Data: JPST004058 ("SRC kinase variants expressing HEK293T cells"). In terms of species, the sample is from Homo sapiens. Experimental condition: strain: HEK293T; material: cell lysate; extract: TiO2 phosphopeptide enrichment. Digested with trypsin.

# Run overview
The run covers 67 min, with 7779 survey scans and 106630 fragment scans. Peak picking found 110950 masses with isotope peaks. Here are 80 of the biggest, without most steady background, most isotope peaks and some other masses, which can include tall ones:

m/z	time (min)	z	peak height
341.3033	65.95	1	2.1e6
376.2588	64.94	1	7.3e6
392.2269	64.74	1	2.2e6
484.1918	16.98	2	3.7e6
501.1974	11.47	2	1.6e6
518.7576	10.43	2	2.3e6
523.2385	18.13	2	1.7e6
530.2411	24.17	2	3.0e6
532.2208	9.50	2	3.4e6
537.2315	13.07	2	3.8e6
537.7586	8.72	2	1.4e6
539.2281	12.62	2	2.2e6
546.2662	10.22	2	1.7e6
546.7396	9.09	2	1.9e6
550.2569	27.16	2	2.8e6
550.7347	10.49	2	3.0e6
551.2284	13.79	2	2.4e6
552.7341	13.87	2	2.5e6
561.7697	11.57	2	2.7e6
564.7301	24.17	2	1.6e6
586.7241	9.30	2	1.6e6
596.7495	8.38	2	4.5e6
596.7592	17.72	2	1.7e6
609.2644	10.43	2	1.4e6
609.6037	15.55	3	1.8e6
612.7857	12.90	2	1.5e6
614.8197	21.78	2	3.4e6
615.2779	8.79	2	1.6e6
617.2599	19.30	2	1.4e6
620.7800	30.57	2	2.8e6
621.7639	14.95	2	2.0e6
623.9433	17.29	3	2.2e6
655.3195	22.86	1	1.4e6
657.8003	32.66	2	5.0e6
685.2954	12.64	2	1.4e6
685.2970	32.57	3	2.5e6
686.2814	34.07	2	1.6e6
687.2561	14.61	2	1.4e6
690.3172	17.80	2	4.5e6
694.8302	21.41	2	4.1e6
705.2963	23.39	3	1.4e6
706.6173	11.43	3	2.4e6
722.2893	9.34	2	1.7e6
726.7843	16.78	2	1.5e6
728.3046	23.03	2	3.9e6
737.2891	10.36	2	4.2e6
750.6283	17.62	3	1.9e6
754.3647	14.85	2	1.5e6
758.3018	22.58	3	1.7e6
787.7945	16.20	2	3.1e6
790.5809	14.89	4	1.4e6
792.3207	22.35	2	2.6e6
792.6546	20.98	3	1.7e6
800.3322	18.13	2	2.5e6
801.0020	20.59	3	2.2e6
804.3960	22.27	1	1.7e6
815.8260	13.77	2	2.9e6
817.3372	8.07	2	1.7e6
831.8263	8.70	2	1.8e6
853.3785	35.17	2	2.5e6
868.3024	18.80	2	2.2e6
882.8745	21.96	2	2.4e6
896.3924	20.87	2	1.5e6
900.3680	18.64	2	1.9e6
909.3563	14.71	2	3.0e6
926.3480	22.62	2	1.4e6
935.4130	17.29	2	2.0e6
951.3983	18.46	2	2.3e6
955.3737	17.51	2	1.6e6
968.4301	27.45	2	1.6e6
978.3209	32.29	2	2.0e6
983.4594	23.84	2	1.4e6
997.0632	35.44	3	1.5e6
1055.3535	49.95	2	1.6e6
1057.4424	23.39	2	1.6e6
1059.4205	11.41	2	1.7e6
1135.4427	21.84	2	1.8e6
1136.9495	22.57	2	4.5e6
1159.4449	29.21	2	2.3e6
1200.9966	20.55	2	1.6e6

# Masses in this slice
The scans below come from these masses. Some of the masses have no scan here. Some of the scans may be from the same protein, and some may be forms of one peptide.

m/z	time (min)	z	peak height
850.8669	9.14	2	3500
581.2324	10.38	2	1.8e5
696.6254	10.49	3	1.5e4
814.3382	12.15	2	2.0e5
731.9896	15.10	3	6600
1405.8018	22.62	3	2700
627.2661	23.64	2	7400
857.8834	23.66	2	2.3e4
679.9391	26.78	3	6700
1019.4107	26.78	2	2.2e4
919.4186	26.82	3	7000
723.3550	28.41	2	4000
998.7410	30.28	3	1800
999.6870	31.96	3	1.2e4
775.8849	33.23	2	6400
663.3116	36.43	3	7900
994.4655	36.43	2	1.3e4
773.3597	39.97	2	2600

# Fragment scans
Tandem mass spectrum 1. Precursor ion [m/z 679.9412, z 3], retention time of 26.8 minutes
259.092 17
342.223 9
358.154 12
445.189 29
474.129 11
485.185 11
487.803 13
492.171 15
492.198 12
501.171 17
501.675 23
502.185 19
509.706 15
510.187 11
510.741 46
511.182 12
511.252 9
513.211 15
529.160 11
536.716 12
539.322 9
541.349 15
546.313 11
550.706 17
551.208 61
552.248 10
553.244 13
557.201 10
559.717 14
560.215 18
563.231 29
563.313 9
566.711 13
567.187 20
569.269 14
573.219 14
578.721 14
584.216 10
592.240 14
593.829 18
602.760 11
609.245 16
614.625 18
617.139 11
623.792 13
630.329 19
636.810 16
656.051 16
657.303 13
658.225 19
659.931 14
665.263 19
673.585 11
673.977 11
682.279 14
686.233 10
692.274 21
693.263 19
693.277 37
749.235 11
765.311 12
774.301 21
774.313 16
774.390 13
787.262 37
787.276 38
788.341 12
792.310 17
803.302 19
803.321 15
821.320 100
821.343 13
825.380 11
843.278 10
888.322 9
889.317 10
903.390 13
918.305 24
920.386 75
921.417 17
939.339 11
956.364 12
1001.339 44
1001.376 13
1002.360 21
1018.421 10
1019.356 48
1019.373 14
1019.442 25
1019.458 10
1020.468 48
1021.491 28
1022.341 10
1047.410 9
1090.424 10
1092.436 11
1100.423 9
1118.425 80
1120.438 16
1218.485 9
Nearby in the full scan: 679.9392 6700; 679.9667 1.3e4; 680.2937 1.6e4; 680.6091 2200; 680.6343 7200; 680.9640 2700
Candidate peptides:
* Y[Phospho]REEEMTVVEEADDDK 99%
Peak annotations:
y4	492.198
b7-18^2+	501.171
b7-17^2+	501.675
b7^2+	510.187
b8-18^2+	550.706
b8-17^2+	551.208
y10-17^2+	552.248
b8^2+	559.717
b8^2+ iso1	560.215
y5	563.231
b9^2+	609.245
b4	658.225
b10-17^2+	665.263
y12-17^2+	682.279
y6	692.274
b12-17^2+	765.311
b5	787.262
y7-18	803.302
y7	821.320
b6	918.305
y8	920.386
b7-18	1001.339
b7	1019.356
y9	1019.458
a8	1090.424
b8-18	1100.423
b8	1118.425

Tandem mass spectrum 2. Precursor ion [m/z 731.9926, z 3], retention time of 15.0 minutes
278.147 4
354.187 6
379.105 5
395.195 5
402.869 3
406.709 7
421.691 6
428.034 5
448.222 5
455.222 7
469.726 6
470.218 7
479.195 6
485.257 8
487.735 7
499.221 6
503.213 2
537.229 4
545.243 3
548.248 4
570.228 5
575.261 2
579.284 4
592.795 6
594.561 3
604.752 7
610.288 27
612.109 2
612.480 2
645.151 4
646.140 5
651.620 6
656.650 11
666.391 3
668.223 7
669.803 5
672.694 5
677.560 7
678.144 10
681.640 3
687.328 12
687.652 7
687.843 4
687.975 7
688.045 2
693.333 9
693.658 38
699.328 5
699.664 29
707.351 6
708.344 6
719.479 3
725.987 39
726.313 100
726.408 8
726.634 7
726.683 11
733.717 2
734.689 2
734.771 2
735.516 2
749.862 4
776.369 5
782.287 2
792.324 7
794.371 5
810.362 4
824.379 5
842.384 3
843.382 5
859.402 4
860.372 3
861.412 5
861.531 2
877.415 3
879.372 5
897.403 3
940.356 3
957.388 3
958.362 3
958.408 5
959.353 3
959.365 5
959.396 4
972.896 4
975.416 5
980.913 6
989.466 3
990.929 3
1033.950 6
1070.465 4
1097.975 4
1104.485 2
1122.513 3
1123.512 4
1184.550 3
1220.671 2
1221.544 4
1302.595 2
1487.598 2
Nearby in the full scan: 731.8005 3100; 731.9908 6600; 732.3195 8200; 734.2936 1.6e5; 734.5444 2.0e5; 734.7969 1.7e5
Candidate peptides:
* QSEKPHST[Phospho]PPQSC[Carbamidomethyl]TSDLSK 65%
* QSEKPHS[Phospho]TPPQSC[Carbamidomethyl]TSDLSK 15%
* QS[Phospho]EKPHSTPPQSC[Carbamidomethyl]TSDLSK 5%
The site of the modification is ambiguous.
Peak annotations (top candidate):
b4-18	455.222
b8-18^2+	479.195
b9-98^2+	487.735
y11^2+	610.288
prec-98^3+	699.328
b6	707.351
prec-18^3+	725.987
prec-17^3+	726.313
b7-18	776.369
y7	810.362
b8-98	877.415
y8	897.403
b8-18	957.388
b8-17	958.362
b17^2+	980.913
y10	1122.513
y12-98	1302.595
y13	1487.598

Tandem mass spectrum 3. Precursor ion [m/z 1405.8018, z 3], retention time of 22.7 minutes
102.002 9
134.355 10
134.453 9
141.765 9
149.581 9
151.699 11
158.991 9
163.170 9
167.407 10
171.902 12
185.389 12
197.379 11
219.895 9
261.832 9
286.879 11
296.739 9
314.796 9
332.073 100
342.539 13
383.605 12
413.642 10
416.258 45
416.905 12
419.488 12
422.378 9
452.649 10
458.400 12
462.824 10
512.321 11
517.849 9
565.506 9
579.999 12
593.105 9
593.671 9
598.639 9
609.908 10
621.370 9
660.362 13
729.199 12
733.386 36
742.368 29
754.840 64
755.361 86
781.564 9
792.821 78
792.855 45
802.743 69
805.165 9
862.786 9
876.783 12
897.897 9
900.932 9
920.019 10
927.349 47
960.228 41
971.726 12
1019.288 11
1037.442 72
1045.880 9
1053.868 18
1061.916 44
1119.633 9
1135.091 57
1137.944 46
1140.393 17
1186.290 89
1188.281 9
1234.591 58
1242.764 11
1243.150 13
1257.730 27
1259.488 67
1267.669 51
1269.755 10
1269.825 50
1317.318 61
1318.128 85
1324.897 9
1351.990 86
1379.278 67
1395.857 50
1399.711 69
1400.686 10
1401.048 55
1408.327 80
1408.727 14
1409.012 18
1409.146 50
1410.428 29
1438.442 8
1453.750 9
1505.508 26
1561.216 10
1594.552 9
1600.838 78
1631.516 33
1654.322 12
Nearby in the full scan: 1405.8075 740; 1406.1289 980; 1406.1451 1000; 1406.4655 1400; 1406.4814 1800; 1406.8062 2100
Candidate peptides: unassigned

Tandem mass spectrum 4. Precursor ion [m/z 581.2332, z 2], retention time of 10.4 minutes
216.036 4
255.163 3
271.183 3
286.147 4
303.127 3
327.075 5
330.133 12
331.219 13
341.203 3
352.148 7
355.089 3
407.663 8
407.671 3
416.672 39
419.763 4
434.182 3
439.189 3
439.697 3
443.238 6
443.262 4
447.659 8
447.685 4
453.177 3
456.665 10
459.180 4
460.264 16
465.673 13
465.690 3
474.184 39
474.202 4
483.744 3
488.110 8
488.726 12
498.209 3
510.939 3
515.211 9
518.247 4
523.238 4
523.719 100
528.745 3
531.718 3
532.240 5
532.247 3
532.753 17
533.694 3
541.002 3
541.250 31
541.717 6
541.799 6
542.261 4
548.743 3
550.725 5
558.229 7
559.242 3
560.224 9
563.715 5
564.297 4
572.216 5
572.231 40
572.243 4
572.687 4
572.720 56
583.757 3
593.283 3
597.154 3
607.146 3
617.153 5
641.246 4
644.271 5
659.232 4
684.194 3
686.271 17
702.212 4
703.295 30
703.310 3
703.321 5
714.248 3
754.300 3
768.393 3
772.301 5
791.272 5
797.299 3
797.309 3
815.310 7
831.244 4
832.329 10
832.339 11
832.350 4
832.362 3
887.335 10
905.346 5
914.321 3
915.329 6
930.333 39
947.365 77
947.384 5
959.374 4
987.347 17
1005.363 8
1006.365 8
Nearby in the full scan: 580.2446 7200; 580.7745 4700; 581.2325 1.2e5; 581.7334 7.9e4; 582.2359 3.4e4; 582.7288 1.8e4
Candidate peptides:
* DVDEY[Phospho]ERR 99%
Peak annotations:
b3	330.133
y2	331.219
y4^2+	352.148
y5-18^2+	407.663
y5^2+	416.672
y3-17	443.238
b4	459.180
y3	460.264
y6-17^2+	465.673
y6^2+	474.184
DEY[Phospho] internal	488.110
y7-17^2+	515.211
y7^2+	523.719
prec-98^2+	532.247
prec-18^2+	572.231
prec-17^2+	572.720
DEY[Phospho]E internal	617.153
b5-18	684.194
y4-17	686.271
b5	702.212
y4	703.295
y5-17	815.310
b6	831.244
y5	832.339
y6-17	930.333
y6	947.365
b7	987.347

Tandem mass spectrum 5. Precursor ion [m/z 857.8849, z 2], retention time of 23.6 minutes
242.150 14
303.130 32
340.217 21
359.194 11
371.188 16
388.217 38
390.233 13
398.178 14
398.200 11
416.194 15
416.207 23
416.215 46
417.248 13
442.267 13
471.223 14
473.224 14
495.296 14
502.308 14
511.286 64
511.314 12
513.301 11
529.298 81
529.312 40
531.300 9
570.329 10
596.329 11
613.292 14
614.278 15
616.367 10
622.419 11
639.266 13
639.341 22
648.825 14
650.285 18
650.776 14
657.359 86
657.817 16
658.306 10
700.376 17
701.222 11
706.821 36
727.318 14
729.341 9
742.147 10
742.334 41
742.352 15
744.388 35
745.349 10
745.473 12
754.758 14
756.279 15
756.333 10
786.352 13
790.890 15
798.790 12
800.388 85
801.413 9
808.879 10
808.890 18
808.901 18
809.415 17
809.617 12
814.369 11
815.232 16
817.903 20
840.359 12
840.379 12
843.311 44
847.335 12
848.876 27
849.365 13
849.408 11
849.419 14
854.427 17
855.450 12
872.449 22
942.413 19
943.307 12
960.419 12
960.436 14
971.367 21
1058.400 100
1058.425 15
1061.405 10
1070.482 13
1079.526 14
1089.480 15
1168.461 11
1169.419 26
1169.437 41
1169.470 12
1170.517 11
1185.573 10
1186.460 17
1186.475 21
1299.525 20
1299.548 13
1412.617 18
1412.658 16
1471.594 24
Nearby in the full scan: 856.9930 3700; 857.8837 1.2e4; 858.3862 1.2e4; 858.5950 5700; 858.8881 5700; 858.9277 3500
Candidate peptides:
* SGSALLQSQSS[Phospho]TEDPK 70%
* SGSALLQSQSST[Phospho]EDPK 30%
The site of the modification is ambiguous.
Peak annotations (top candidate):
LQ internal	242.150
b4	303.130
y3	359.194
a5	388.217
b5-18	398.200
b5	416.215
LLQS internal	442.267
b6-18	511.286
b6	529.298
b7-18	639.341
y11^2+	650.285
b7	657.359
y6-98	658.306
y12^2+	706.821
y13^2+	742.334
b8	744.388
y6	756.279
prec-98^2+	808.890
y15^2+	814.369
y7	843.311
prec-18^2+	848.876
prec-17^2+	849.365
b9-18	854.427
b9	872.449
y9-98	960.419
y8	971.367
y9	1058.400
y10-18	1168.461
y10-17	1169.437
y10-18 iso1	1169.470
y10	1186.460
y11	1299.548
y12	1412.617
b14	1471.594

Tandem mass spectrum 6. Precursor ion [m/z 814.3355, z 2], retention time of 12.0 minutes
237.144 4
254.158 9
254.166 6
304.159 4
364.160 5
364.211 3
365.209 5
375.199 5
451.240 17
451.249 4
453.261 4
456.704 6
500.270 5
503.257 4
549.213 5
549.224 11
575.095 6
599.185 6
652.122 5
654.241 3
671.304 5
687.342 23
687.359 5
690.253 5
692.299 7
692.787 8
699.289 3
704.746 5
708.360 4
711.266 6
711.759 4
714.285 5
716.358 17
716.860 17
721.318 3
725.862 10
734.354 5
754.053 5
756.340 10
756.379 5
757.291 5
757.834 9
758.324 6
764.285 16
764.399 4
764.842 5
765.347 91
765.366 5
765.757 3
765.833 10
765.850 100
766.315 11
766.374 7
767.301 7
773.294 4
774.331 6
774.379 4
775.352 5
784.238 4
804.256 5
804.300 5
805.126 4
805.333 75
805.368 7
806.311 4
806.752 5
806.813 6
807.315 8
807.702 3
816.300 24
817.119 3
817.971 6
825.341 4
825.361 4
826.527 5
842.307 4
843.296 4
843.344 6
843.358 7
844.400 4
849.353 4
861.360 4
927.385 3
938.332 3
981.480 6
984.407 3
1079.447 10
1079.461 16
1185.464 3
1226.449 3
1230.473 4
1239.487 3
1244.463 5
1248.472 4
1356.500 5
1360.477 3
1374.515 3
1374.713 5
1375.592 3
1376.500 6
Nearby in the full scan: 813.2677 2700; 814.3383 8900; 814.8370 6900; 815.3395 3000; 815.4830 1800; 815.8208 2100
Candidate peptides:
* RPQS[Phospho]PGAS[Phospho]PSQAER 85%
* RPQS[Phospho]PGASPS[Phospho]QAER 15%
The site of the modification is ambiguous.
Peak annotations (top candidate):
b2	254.158
y2	304.159
b3-18	364.211
y3	375.199
b4-98	451.240
y4	503.257
b4	549.213
b12-17^2+	654.241
y6	687.342
b7-17	757.291
prec-98^2+	765.347
b7	774.331
prec-18^2+	805.333
b8-98	843.344
y10-98	981.480
y10	1079.447
y12-18	1356.500
y12	1374.515

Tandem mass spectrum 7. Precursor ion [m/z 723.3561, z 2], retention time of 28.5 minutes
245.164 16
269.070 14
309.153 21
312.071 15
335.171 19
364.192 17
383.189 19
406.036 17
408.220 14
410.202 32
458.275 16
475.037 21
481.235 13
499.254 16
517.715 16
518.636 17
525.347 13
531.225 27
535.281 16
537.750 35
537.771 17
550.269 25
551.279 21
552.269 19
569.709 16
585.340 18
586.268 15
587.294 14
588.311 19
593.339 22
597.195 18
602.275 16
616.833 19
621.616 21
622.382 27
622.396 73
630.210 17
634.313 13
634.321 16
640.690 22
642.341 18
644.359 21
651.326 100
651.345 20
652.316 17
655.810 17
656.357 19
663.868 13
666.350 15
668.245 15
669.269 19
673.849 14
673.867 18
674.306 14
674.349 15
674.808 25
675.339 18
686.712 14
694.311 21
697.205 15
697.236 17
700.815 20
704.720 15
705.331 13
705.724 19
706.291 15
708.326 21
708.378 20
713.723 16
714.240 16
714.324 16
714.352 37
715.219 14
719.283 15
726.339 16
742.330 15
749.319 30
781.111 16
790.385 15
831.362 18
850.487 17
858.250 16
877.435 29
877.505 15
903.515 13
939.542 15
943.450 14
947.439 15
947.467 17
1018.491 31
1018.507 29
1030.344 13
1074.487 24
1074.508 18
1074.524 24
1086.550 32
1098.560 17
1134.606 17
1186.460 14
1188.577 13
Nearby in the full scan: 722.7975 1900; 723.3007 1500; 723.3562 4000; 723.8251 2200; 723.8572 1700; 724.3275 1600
Candidate peptides:
* GSPSVAASS[Phospho]PPAIPK 55%
* GSPSVAAS[Phospho]SPPAIPK 35%
The site of the modification is ambiguous.
Peak annotations (top candidate):
b5-18	410.202
b6-18	481.235
b6	499.254
y5	525.347
b7-18	552.269
y6	622.396
y13^2+	651.326
prec-18^2+	714.352
b9-98	726.339
y9	947.467
y10	1018.491

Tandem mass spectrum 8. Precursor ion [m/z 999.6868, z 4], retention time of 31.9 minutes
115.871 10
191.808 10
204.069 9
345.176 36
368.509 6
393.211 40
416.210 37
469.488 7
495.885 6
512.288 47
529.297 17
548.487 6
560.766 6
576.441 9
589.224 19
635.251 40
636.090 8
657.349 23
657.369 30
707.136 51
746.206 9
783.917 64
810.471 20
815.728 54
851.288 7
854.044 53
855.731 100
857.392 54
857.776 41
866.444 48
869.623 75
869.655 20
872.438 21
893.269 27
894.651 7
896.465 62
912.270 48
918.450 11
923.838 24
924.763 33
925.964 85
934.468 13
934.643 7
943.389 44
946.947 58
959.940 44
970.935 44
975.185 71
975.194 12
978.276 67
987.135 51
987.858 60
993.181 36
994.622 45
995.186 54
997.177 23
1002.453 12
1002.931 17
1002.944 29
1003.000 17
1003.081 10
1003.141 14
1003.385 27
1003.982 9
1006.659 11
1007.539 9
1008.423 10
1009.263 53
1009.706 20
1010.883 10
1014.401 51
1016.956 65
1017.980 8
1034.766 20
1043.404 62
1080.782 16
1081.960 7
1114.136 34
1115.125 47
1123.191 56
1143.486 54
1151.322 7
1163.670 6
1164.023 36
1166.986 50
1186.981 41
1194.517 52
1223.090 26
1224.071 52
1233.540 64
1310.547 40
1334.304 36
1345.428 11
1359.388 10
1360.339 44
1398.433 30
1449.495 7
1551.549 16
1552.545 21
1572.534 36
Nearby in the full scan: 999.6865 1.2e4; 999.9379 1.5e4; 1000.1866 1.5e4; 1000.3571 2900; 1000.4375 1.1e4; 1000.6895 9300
Candidate peptides: unidentified

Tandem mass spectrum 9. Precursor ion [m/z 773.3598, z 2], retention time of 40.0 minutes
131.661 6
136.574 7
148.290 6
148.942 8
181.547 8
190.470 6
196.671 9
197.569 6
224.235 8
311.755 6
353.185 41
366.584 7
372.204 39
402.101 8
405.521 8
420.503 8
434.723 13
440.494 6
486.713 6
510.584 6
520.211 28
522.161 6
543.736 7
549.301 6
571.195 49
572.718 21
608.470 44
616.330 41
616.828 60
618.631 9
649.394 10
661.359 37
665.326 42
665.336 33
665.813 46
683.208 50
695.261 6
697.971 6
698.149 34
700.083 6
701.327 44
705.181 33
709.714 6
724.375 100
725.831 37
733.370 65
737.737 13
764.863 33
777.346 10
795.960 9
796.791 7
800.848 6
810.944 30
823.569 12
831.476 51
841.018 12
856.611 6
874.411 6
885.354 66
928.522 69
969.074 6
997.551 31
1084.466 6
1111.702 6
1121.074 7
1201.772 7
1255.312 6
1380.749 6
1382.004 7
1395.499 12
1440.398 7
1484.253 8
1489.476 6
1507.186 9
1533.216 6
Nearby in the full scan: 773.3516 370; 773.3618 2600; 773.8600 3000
Candidate peptides:
* SEPHS[Phospho]PGIPEIFR 90%
Peak annotations:
b5-98	520.211
y11-98^2+	616.330
y11-98^2+ iso1	616.828
y5	661.359
y11^2+	665.326
prec-98^2+	724.375
y7	831.476
b8	885.354
y8	928.522
y9-98	997.551

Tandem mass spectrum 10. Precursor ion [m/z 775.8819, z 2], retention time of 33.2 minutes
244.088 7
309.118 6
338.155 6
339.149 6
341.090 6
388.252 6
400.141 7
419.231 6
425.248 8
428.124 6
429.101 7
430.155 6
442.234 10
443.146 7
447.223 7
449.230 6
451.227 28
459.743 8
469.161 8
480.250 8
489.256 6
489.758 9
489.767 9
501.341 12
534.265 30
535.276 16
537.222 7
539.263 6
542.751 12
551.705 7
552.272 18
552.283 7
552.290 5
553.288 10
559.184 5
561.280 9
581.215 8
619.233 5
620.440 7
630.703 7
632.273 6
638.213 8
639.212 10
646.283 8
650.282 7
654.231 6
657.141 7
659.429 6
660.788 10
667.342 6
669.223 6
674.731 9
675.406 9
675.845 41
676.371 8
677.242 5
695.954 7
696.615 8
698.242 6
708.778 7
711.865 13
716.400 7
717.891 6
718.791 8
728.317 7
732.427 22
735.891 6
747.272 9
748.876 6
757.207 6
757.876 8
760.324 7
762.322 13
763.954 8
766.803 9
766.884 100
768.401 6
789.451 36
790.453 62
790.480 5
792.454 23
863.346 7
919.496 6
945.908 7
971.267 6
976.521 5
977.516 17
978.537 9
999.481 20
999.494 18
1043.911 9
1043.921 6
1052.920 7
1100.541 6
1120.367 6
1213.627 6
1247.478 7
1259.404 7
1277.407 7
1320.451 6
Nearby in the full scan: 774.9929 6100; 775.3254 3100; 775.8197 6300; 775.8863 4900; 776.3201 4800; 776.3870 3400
Candidate peptides:
* EAHLTPY[Phospho]SLQAIK 85%
Peak annotations:
PY[Phospho]S internal	428.124
b4	451.227
b5-18	534.265
b5	552.283
y11^2+	675.845
prec-18^2+	766.884
y8	999.494
y9	1100.541
y10	1213.627

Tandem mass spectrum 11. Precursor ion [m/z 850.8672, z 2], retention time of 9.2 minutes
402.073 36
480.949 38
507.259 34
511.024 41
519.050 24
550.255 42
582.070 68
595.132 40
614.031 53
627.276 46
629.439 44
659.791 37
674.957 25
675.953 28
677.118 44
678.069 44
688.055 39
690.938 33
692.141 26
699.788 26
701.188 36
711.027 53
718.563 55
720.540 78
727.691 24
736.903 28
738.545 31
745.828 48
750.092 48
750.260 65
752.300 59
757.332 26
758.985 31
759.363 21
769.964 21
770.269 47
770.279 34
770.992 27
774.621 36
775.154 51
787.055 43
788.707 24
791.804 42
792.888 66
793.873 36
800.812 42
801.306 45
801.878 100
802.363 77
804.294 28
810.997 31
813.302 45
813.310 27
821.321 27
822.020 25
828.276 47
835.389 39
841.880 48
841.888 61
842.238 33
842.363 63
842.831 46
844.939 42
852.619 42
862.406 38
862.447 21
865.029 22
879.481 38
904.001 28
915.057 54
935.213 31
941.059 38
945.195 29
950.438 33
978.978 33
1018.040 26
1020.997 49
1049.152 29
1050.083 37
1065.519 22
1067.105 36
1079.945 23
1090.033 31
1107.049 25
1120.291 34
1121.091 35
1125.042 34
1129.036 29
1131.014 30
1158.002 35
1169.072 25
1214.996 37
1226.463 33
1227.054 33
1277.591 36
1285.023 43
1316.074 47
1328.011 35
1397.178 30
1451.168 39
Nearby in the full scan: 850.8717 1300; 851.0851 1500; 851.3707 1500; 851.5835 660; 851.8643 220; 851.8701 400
Candidate peptides:
* TRS[Phospho]PTESPQSSGSGSR 40%
* T[Phospho]RSPTESPQSSGSGSR 10%
* TRSPTES[Phospho]PQSSGSGSR 5%
* TRSPT[Phospho]ESPQSSGSGSR 5%
The site of the modification is ambiguous.
Peak annotations (top candidate):
y6	550.255
b6	752.300
prec-98^2+	801.878
b7-18	821.321
prec-17^2+	842.363
y9	862.406

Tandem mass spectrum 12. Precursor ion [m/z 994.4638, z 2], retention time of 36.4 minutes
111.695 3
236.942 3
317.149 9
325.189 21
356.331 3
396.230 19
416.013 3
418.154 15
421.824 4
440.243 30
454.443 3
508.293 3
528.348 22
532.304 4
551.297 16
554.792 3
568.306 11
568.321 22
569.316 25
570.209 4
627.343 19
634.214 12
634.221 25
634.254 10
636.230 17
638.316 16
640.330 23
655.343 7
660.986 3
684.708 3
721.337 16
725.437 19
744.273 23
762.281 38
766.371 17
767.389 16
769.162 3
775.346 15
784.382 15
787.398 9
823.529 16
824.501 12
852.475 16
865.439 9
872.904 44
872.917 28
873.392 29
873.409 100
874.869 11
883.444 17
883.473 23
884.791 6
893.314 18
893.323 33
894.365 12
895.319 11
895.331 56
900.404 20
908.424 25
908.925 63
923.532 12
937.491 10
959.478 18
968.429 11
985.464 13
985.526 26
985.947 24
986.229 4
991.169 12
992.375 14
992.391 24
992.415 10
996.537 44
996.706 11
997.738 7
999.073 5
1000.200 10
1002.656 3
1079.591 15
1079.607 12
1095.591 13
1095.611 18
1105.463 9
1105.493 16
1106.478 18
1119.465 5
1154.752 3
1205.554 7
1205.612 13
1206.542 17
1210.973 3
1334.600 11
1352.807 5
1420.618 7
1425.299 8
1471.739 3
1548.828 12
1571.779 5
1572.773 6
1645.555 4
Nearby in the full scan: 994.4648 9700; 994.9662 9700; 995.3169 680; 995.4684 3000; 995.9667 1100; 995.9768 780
Candidate peptides:
* ATAPVQSEVLVMQSEY[Phospho]R 99%
Peak annotations:
PVQ internal	325.189
y2	418.154
b5	440.243
b6	568.306
a7	627.343
y4	634.221
b7-17	638.316
PVQSEV internal	640.330
b7	655.343
y5-18	744.273
y5	762.281
b8-18	766.371
b8	784.382
b9-18	865.439
y14^2+	872.904
b9	883.444
y6	893.323
y15^2+	908.424
prec-18^2+	985.464
prec-17^2+	985.947
y7	992.391
b10	996.537
b11	1095.611
y8	1105.463
y11	1420.618

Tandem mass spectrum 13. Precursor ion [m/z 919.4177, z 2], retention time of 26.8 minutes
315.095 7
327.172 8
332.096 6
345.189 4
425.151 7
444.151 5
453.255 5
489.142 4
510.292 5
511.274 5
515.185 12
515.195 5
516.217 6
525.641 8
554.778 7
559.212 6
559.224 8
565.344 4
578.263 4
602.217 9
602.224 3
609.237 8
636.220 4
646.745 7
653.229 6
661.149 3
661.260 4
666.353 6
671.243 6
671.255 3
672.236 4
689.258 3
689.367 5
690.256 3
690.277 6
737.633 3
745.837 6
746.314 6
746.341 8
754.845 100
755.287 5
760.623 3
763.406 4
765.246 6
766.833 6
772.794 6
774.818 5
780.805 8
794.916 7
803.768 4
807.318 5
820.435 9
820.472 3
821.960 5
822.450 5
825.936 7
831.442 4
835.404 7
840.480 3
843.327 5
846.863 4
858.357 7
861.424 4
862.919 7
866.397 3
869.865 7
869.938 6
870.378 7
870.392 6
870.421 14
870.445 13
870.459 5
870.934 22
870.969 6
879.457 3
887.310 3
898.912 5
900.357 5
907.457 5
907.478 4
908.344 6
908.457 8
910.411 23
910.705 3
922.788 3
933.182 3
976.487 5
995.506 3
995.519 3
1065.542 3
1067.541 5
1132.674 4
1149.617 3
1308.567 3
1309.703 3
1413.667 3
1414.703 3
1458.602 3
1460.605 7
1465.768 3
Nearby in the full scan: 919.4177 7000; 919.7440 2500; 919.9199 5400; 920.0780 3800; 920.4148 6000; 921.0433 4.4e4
Candidate peptides:
* TRS[Phospho]PSPTLGES[Phospho]LAPHK 65%
* T[Phospho]RSPSPTLGES[Phospho]LAPHK 15%
* TRSPS[Phospho]PTLGES[Phospho]LAPHK 10%
The site of the modification is ambiguous.
Peak annotations (top candidate):
b3-98	327.172
b3	425.151
y5	565.344
b5	609.237
b6-17	689.258
y7-98	763.406
y8-98	820.435
b8-98	822.450
prec-98^2+	870.421
b9-98	879.457
prec-18^2+	910.411
y13	1413.667

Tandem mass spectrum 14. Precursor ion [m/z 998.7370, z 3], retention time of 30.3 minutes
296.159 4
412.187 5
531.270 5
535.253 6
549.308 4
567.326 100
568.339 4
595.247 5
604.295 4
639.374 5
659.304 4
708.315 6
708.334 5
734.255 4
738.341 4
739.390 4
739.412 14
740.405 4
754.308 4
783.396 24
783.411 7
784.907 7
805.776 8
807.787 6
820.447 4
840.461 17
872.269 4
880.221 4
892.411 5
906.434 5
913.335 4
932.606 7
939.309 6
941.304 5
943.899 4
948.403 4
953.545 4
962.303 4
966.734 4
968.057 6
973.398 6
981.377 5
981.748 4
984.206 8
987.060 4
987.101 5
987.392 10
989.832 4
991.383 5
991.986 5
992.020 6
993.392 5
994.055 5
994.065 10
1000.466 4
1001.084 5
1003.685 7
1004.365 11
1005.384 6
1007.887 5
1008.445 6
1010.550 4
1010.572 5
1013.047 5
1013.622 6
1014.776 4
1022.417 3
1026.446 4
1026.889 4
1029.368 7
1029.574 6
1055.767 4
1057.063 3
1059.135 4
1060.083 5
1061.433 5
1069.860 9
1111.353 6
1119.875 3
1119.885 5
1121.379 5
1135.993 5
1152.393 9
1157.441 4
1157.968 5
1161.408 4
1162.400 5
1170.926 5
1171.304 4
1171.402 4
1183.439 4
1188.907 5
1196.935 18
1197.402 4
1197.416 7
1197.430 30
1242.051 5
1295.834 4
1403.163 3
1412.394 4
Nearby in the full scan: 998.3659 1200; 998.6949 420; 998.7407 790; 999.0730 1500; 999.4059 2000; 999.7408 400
Candidate peptides:
* M[Oxidation]C[Carbamidomethyl]Y[Phospho]QC[Carbamidomethyl]ESEDEPQADGSGLTTAPPTPR with an M+1 precursor 80%
* M[Oxidation]C[Carbamidomethyl]YQC[Carbamidomethyl]ES[Phospho]EDEPQADGSGLTTAPPTPR with an M+1 precursor 5%
The site of the modification is ambiguous.
Peak annotations (top candidate):
PPT internal	296.159
PQAD internal	412.187
y11^2+	549.308
y5	567.326
y7	739.412
y16^2+	783.396
y8	840.461
y9	953.545
y10	1010.572

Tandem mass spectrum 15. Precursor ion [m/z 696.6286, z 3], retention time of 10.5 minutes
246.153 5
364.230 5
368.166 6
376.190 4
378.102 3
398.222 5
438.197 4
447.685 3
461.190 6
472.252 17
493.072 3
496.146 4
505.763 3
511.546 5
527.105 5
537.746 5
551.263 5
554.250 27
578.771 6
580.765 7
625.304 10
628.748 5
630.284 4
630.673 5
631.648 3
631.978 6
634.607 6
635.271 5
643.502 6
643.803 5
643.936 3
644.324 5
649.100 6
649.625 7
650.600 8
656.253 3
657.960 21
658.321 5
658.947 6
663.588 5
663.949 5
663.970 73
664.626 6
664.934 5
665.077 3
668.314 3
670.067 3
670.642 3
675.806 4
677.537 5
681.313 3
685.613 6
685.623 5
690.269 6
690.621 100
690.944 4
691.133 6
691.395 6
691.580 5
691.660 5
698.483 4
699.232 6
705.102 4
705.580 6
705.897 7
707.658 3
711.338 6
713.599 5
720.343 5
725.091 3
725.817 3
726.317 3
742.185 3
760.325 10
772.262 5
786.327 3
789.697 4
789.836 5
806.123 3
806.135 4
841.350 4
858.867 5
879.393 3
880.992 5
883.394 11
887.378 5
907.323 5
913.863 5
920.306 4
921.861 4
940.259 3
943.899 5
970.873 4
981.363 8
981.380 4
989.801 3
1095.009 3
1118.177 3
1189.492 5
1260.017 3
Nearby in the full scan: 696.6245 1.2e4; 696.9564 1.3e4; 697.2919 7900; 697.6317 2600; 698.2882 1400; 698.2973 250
Candidate peptides:
* EGQGGAGRTS[Phospho]PGGRTS[Phospho]PEAR 75%
* EGQGGAGRT[Phospho]SPGGRTS[Phospho]PEAR 10%
* EGQGGAGRTS[Phospho]PGGRT[Phospho]SPEAR 5%
The site of the modification is ambiguous.
Peak annotations (top candidate):
y2	246.153
y4	472.252
y10^2+	554.250
y11-18^2+	628.748
y18^3+	634.607
prec-98^3+	663.970
prec-18^3+	690.621
prec-17^3+	690.944
y14-17^2+	786.327
y16^2+	858.867
b10-98	883.394
y17^2+	887.378
b18^2+	921.861
b10	981.380

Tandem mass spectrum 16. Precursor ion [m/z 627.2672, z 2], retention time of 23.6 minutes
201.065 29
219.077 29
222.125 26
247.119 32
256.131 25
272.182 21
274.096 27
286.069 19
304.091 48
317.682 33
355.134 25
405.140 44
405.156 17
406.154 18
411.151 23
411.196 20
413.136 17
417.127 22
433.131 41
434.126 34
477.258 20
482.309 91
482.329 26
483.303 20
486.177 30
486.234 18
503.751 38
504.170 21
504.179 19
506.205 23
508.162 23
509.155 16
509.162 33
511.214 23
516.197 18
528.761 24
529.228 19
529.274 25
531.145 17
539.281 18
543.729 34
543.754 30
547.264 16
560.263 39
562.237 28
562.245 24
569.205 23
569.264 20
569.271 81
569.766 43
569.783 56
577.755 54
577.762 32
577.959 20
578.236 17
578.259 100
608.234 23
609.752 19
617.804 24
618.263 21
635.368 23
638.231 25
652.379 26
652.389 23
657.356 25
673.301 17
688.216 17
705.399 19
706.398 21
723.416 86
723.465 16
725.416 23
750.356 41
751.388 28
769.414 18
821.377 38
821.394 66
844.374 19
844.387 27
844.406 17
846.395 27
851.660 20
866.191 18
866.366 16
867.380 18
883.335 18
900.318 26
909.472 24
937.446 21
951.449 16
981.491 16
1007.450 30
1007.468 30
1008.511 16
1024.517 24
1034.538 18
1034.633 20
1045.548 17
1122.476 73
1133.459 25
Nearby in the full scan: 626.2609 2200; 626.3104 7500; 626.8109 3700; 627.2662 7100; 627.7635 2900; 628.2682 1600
Candidate peptides:
* MDGEATS[Phospho]PLPR 85%
* MDGEAT[Phospho]SPLPR 10%
The site of the modification is ambiguous.
Peak annotations (top candidate):
a2	219.077
b3	304.091
a4	405.140
y7^2+	411.196
b4	433.131
y4	482.309
b5	504.179
prec-18^2+	618.263
y6-98	652.379
y7-98	723.416
y6	750.356
y7	821.394
y9-98	909.472
y9	1007.450
y10-98	1024.517
y10	1122.476

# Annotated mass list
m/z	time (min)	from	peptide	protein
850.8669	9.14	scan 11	TRS[Phospho]PTESPQSSGSGSR (only a guess)	ZRANB1, if the peptide is right
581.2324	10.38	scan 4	DVDEY[Phospho]ERR	SPEN
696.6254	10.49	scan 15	EGQGGAGRTS[Phospho]PGGRTS[Phospho]PEAR (site uncertain)	BICD2
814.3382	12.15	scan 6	RPQS[Phospho]PGAS[Phospho]PSQAER (site uncertain)	SPEN
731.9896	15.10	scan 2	QSEKPHST[Phospho]PPQSC[Carbamidomethyl]TSDLSK (site uncertain)	SPEN
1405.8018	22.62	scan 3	unknown	-
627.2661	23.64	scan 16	MDGEATS[Phospho]PLPR (site uncertain)	PHLDB1
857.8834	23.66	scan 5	SGSALLQSQSS[Phospho]TEDPK (site uncertain)	RNF20
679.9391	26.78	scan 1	Y[Phospho]REEEMTVVEEADDDK	CTNNBL1
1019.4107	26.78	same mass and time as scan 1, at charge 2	Y[Phospho]REEEMTVVEEADDDK	CTNNBL1
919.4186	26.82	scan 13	TRS[Phospho]PSPTLGES[Phospho]LAPHK (site uncertain)	PHLDB1
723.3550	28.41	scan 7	GSPSVAASS[Phospho]PPAIPK (site uncertain)	ZNF592
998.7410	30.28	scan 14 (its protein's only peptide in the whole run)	M[Oxidation]C[Carbamidomethyl]Y[Phospho]QC[Carbamidomethyl]ESEDEPQADGSGLTTAPPTPR with an M+1 precursor (site uncertain)	VEZT (rests on one peptide)
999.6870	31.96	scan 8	unknown	-
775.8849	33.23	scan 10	EAHLTPY[Phospho]SLQAIK	RFC1
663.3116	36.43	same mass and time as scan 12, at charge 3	ATAPVQSEVLVMQSEY[Phospho]R	SPEN
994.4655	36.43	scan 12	ATAPVQSEVLVMQSEY[Phospho]R	SPEN
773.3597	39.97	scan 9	SEPHS[Phospho]PGIPEIFR	ZNF280C

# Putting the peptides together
- Scans 2, 4, 6 and 12: 4 peptides of Msx2-interacting protein (SPEN, Q96T58). These scans cover residues 733-746, 1198-1205, 2386-2404 and 3169-3185 of its 3664 residues.
- Scans 13 and 16: 2 peptides of Pleckstrin homology-like domain family B member 1 (PHLDB1, Q86UU1). These scans cover residues 516-531 and 965-975 of its 1377 residues.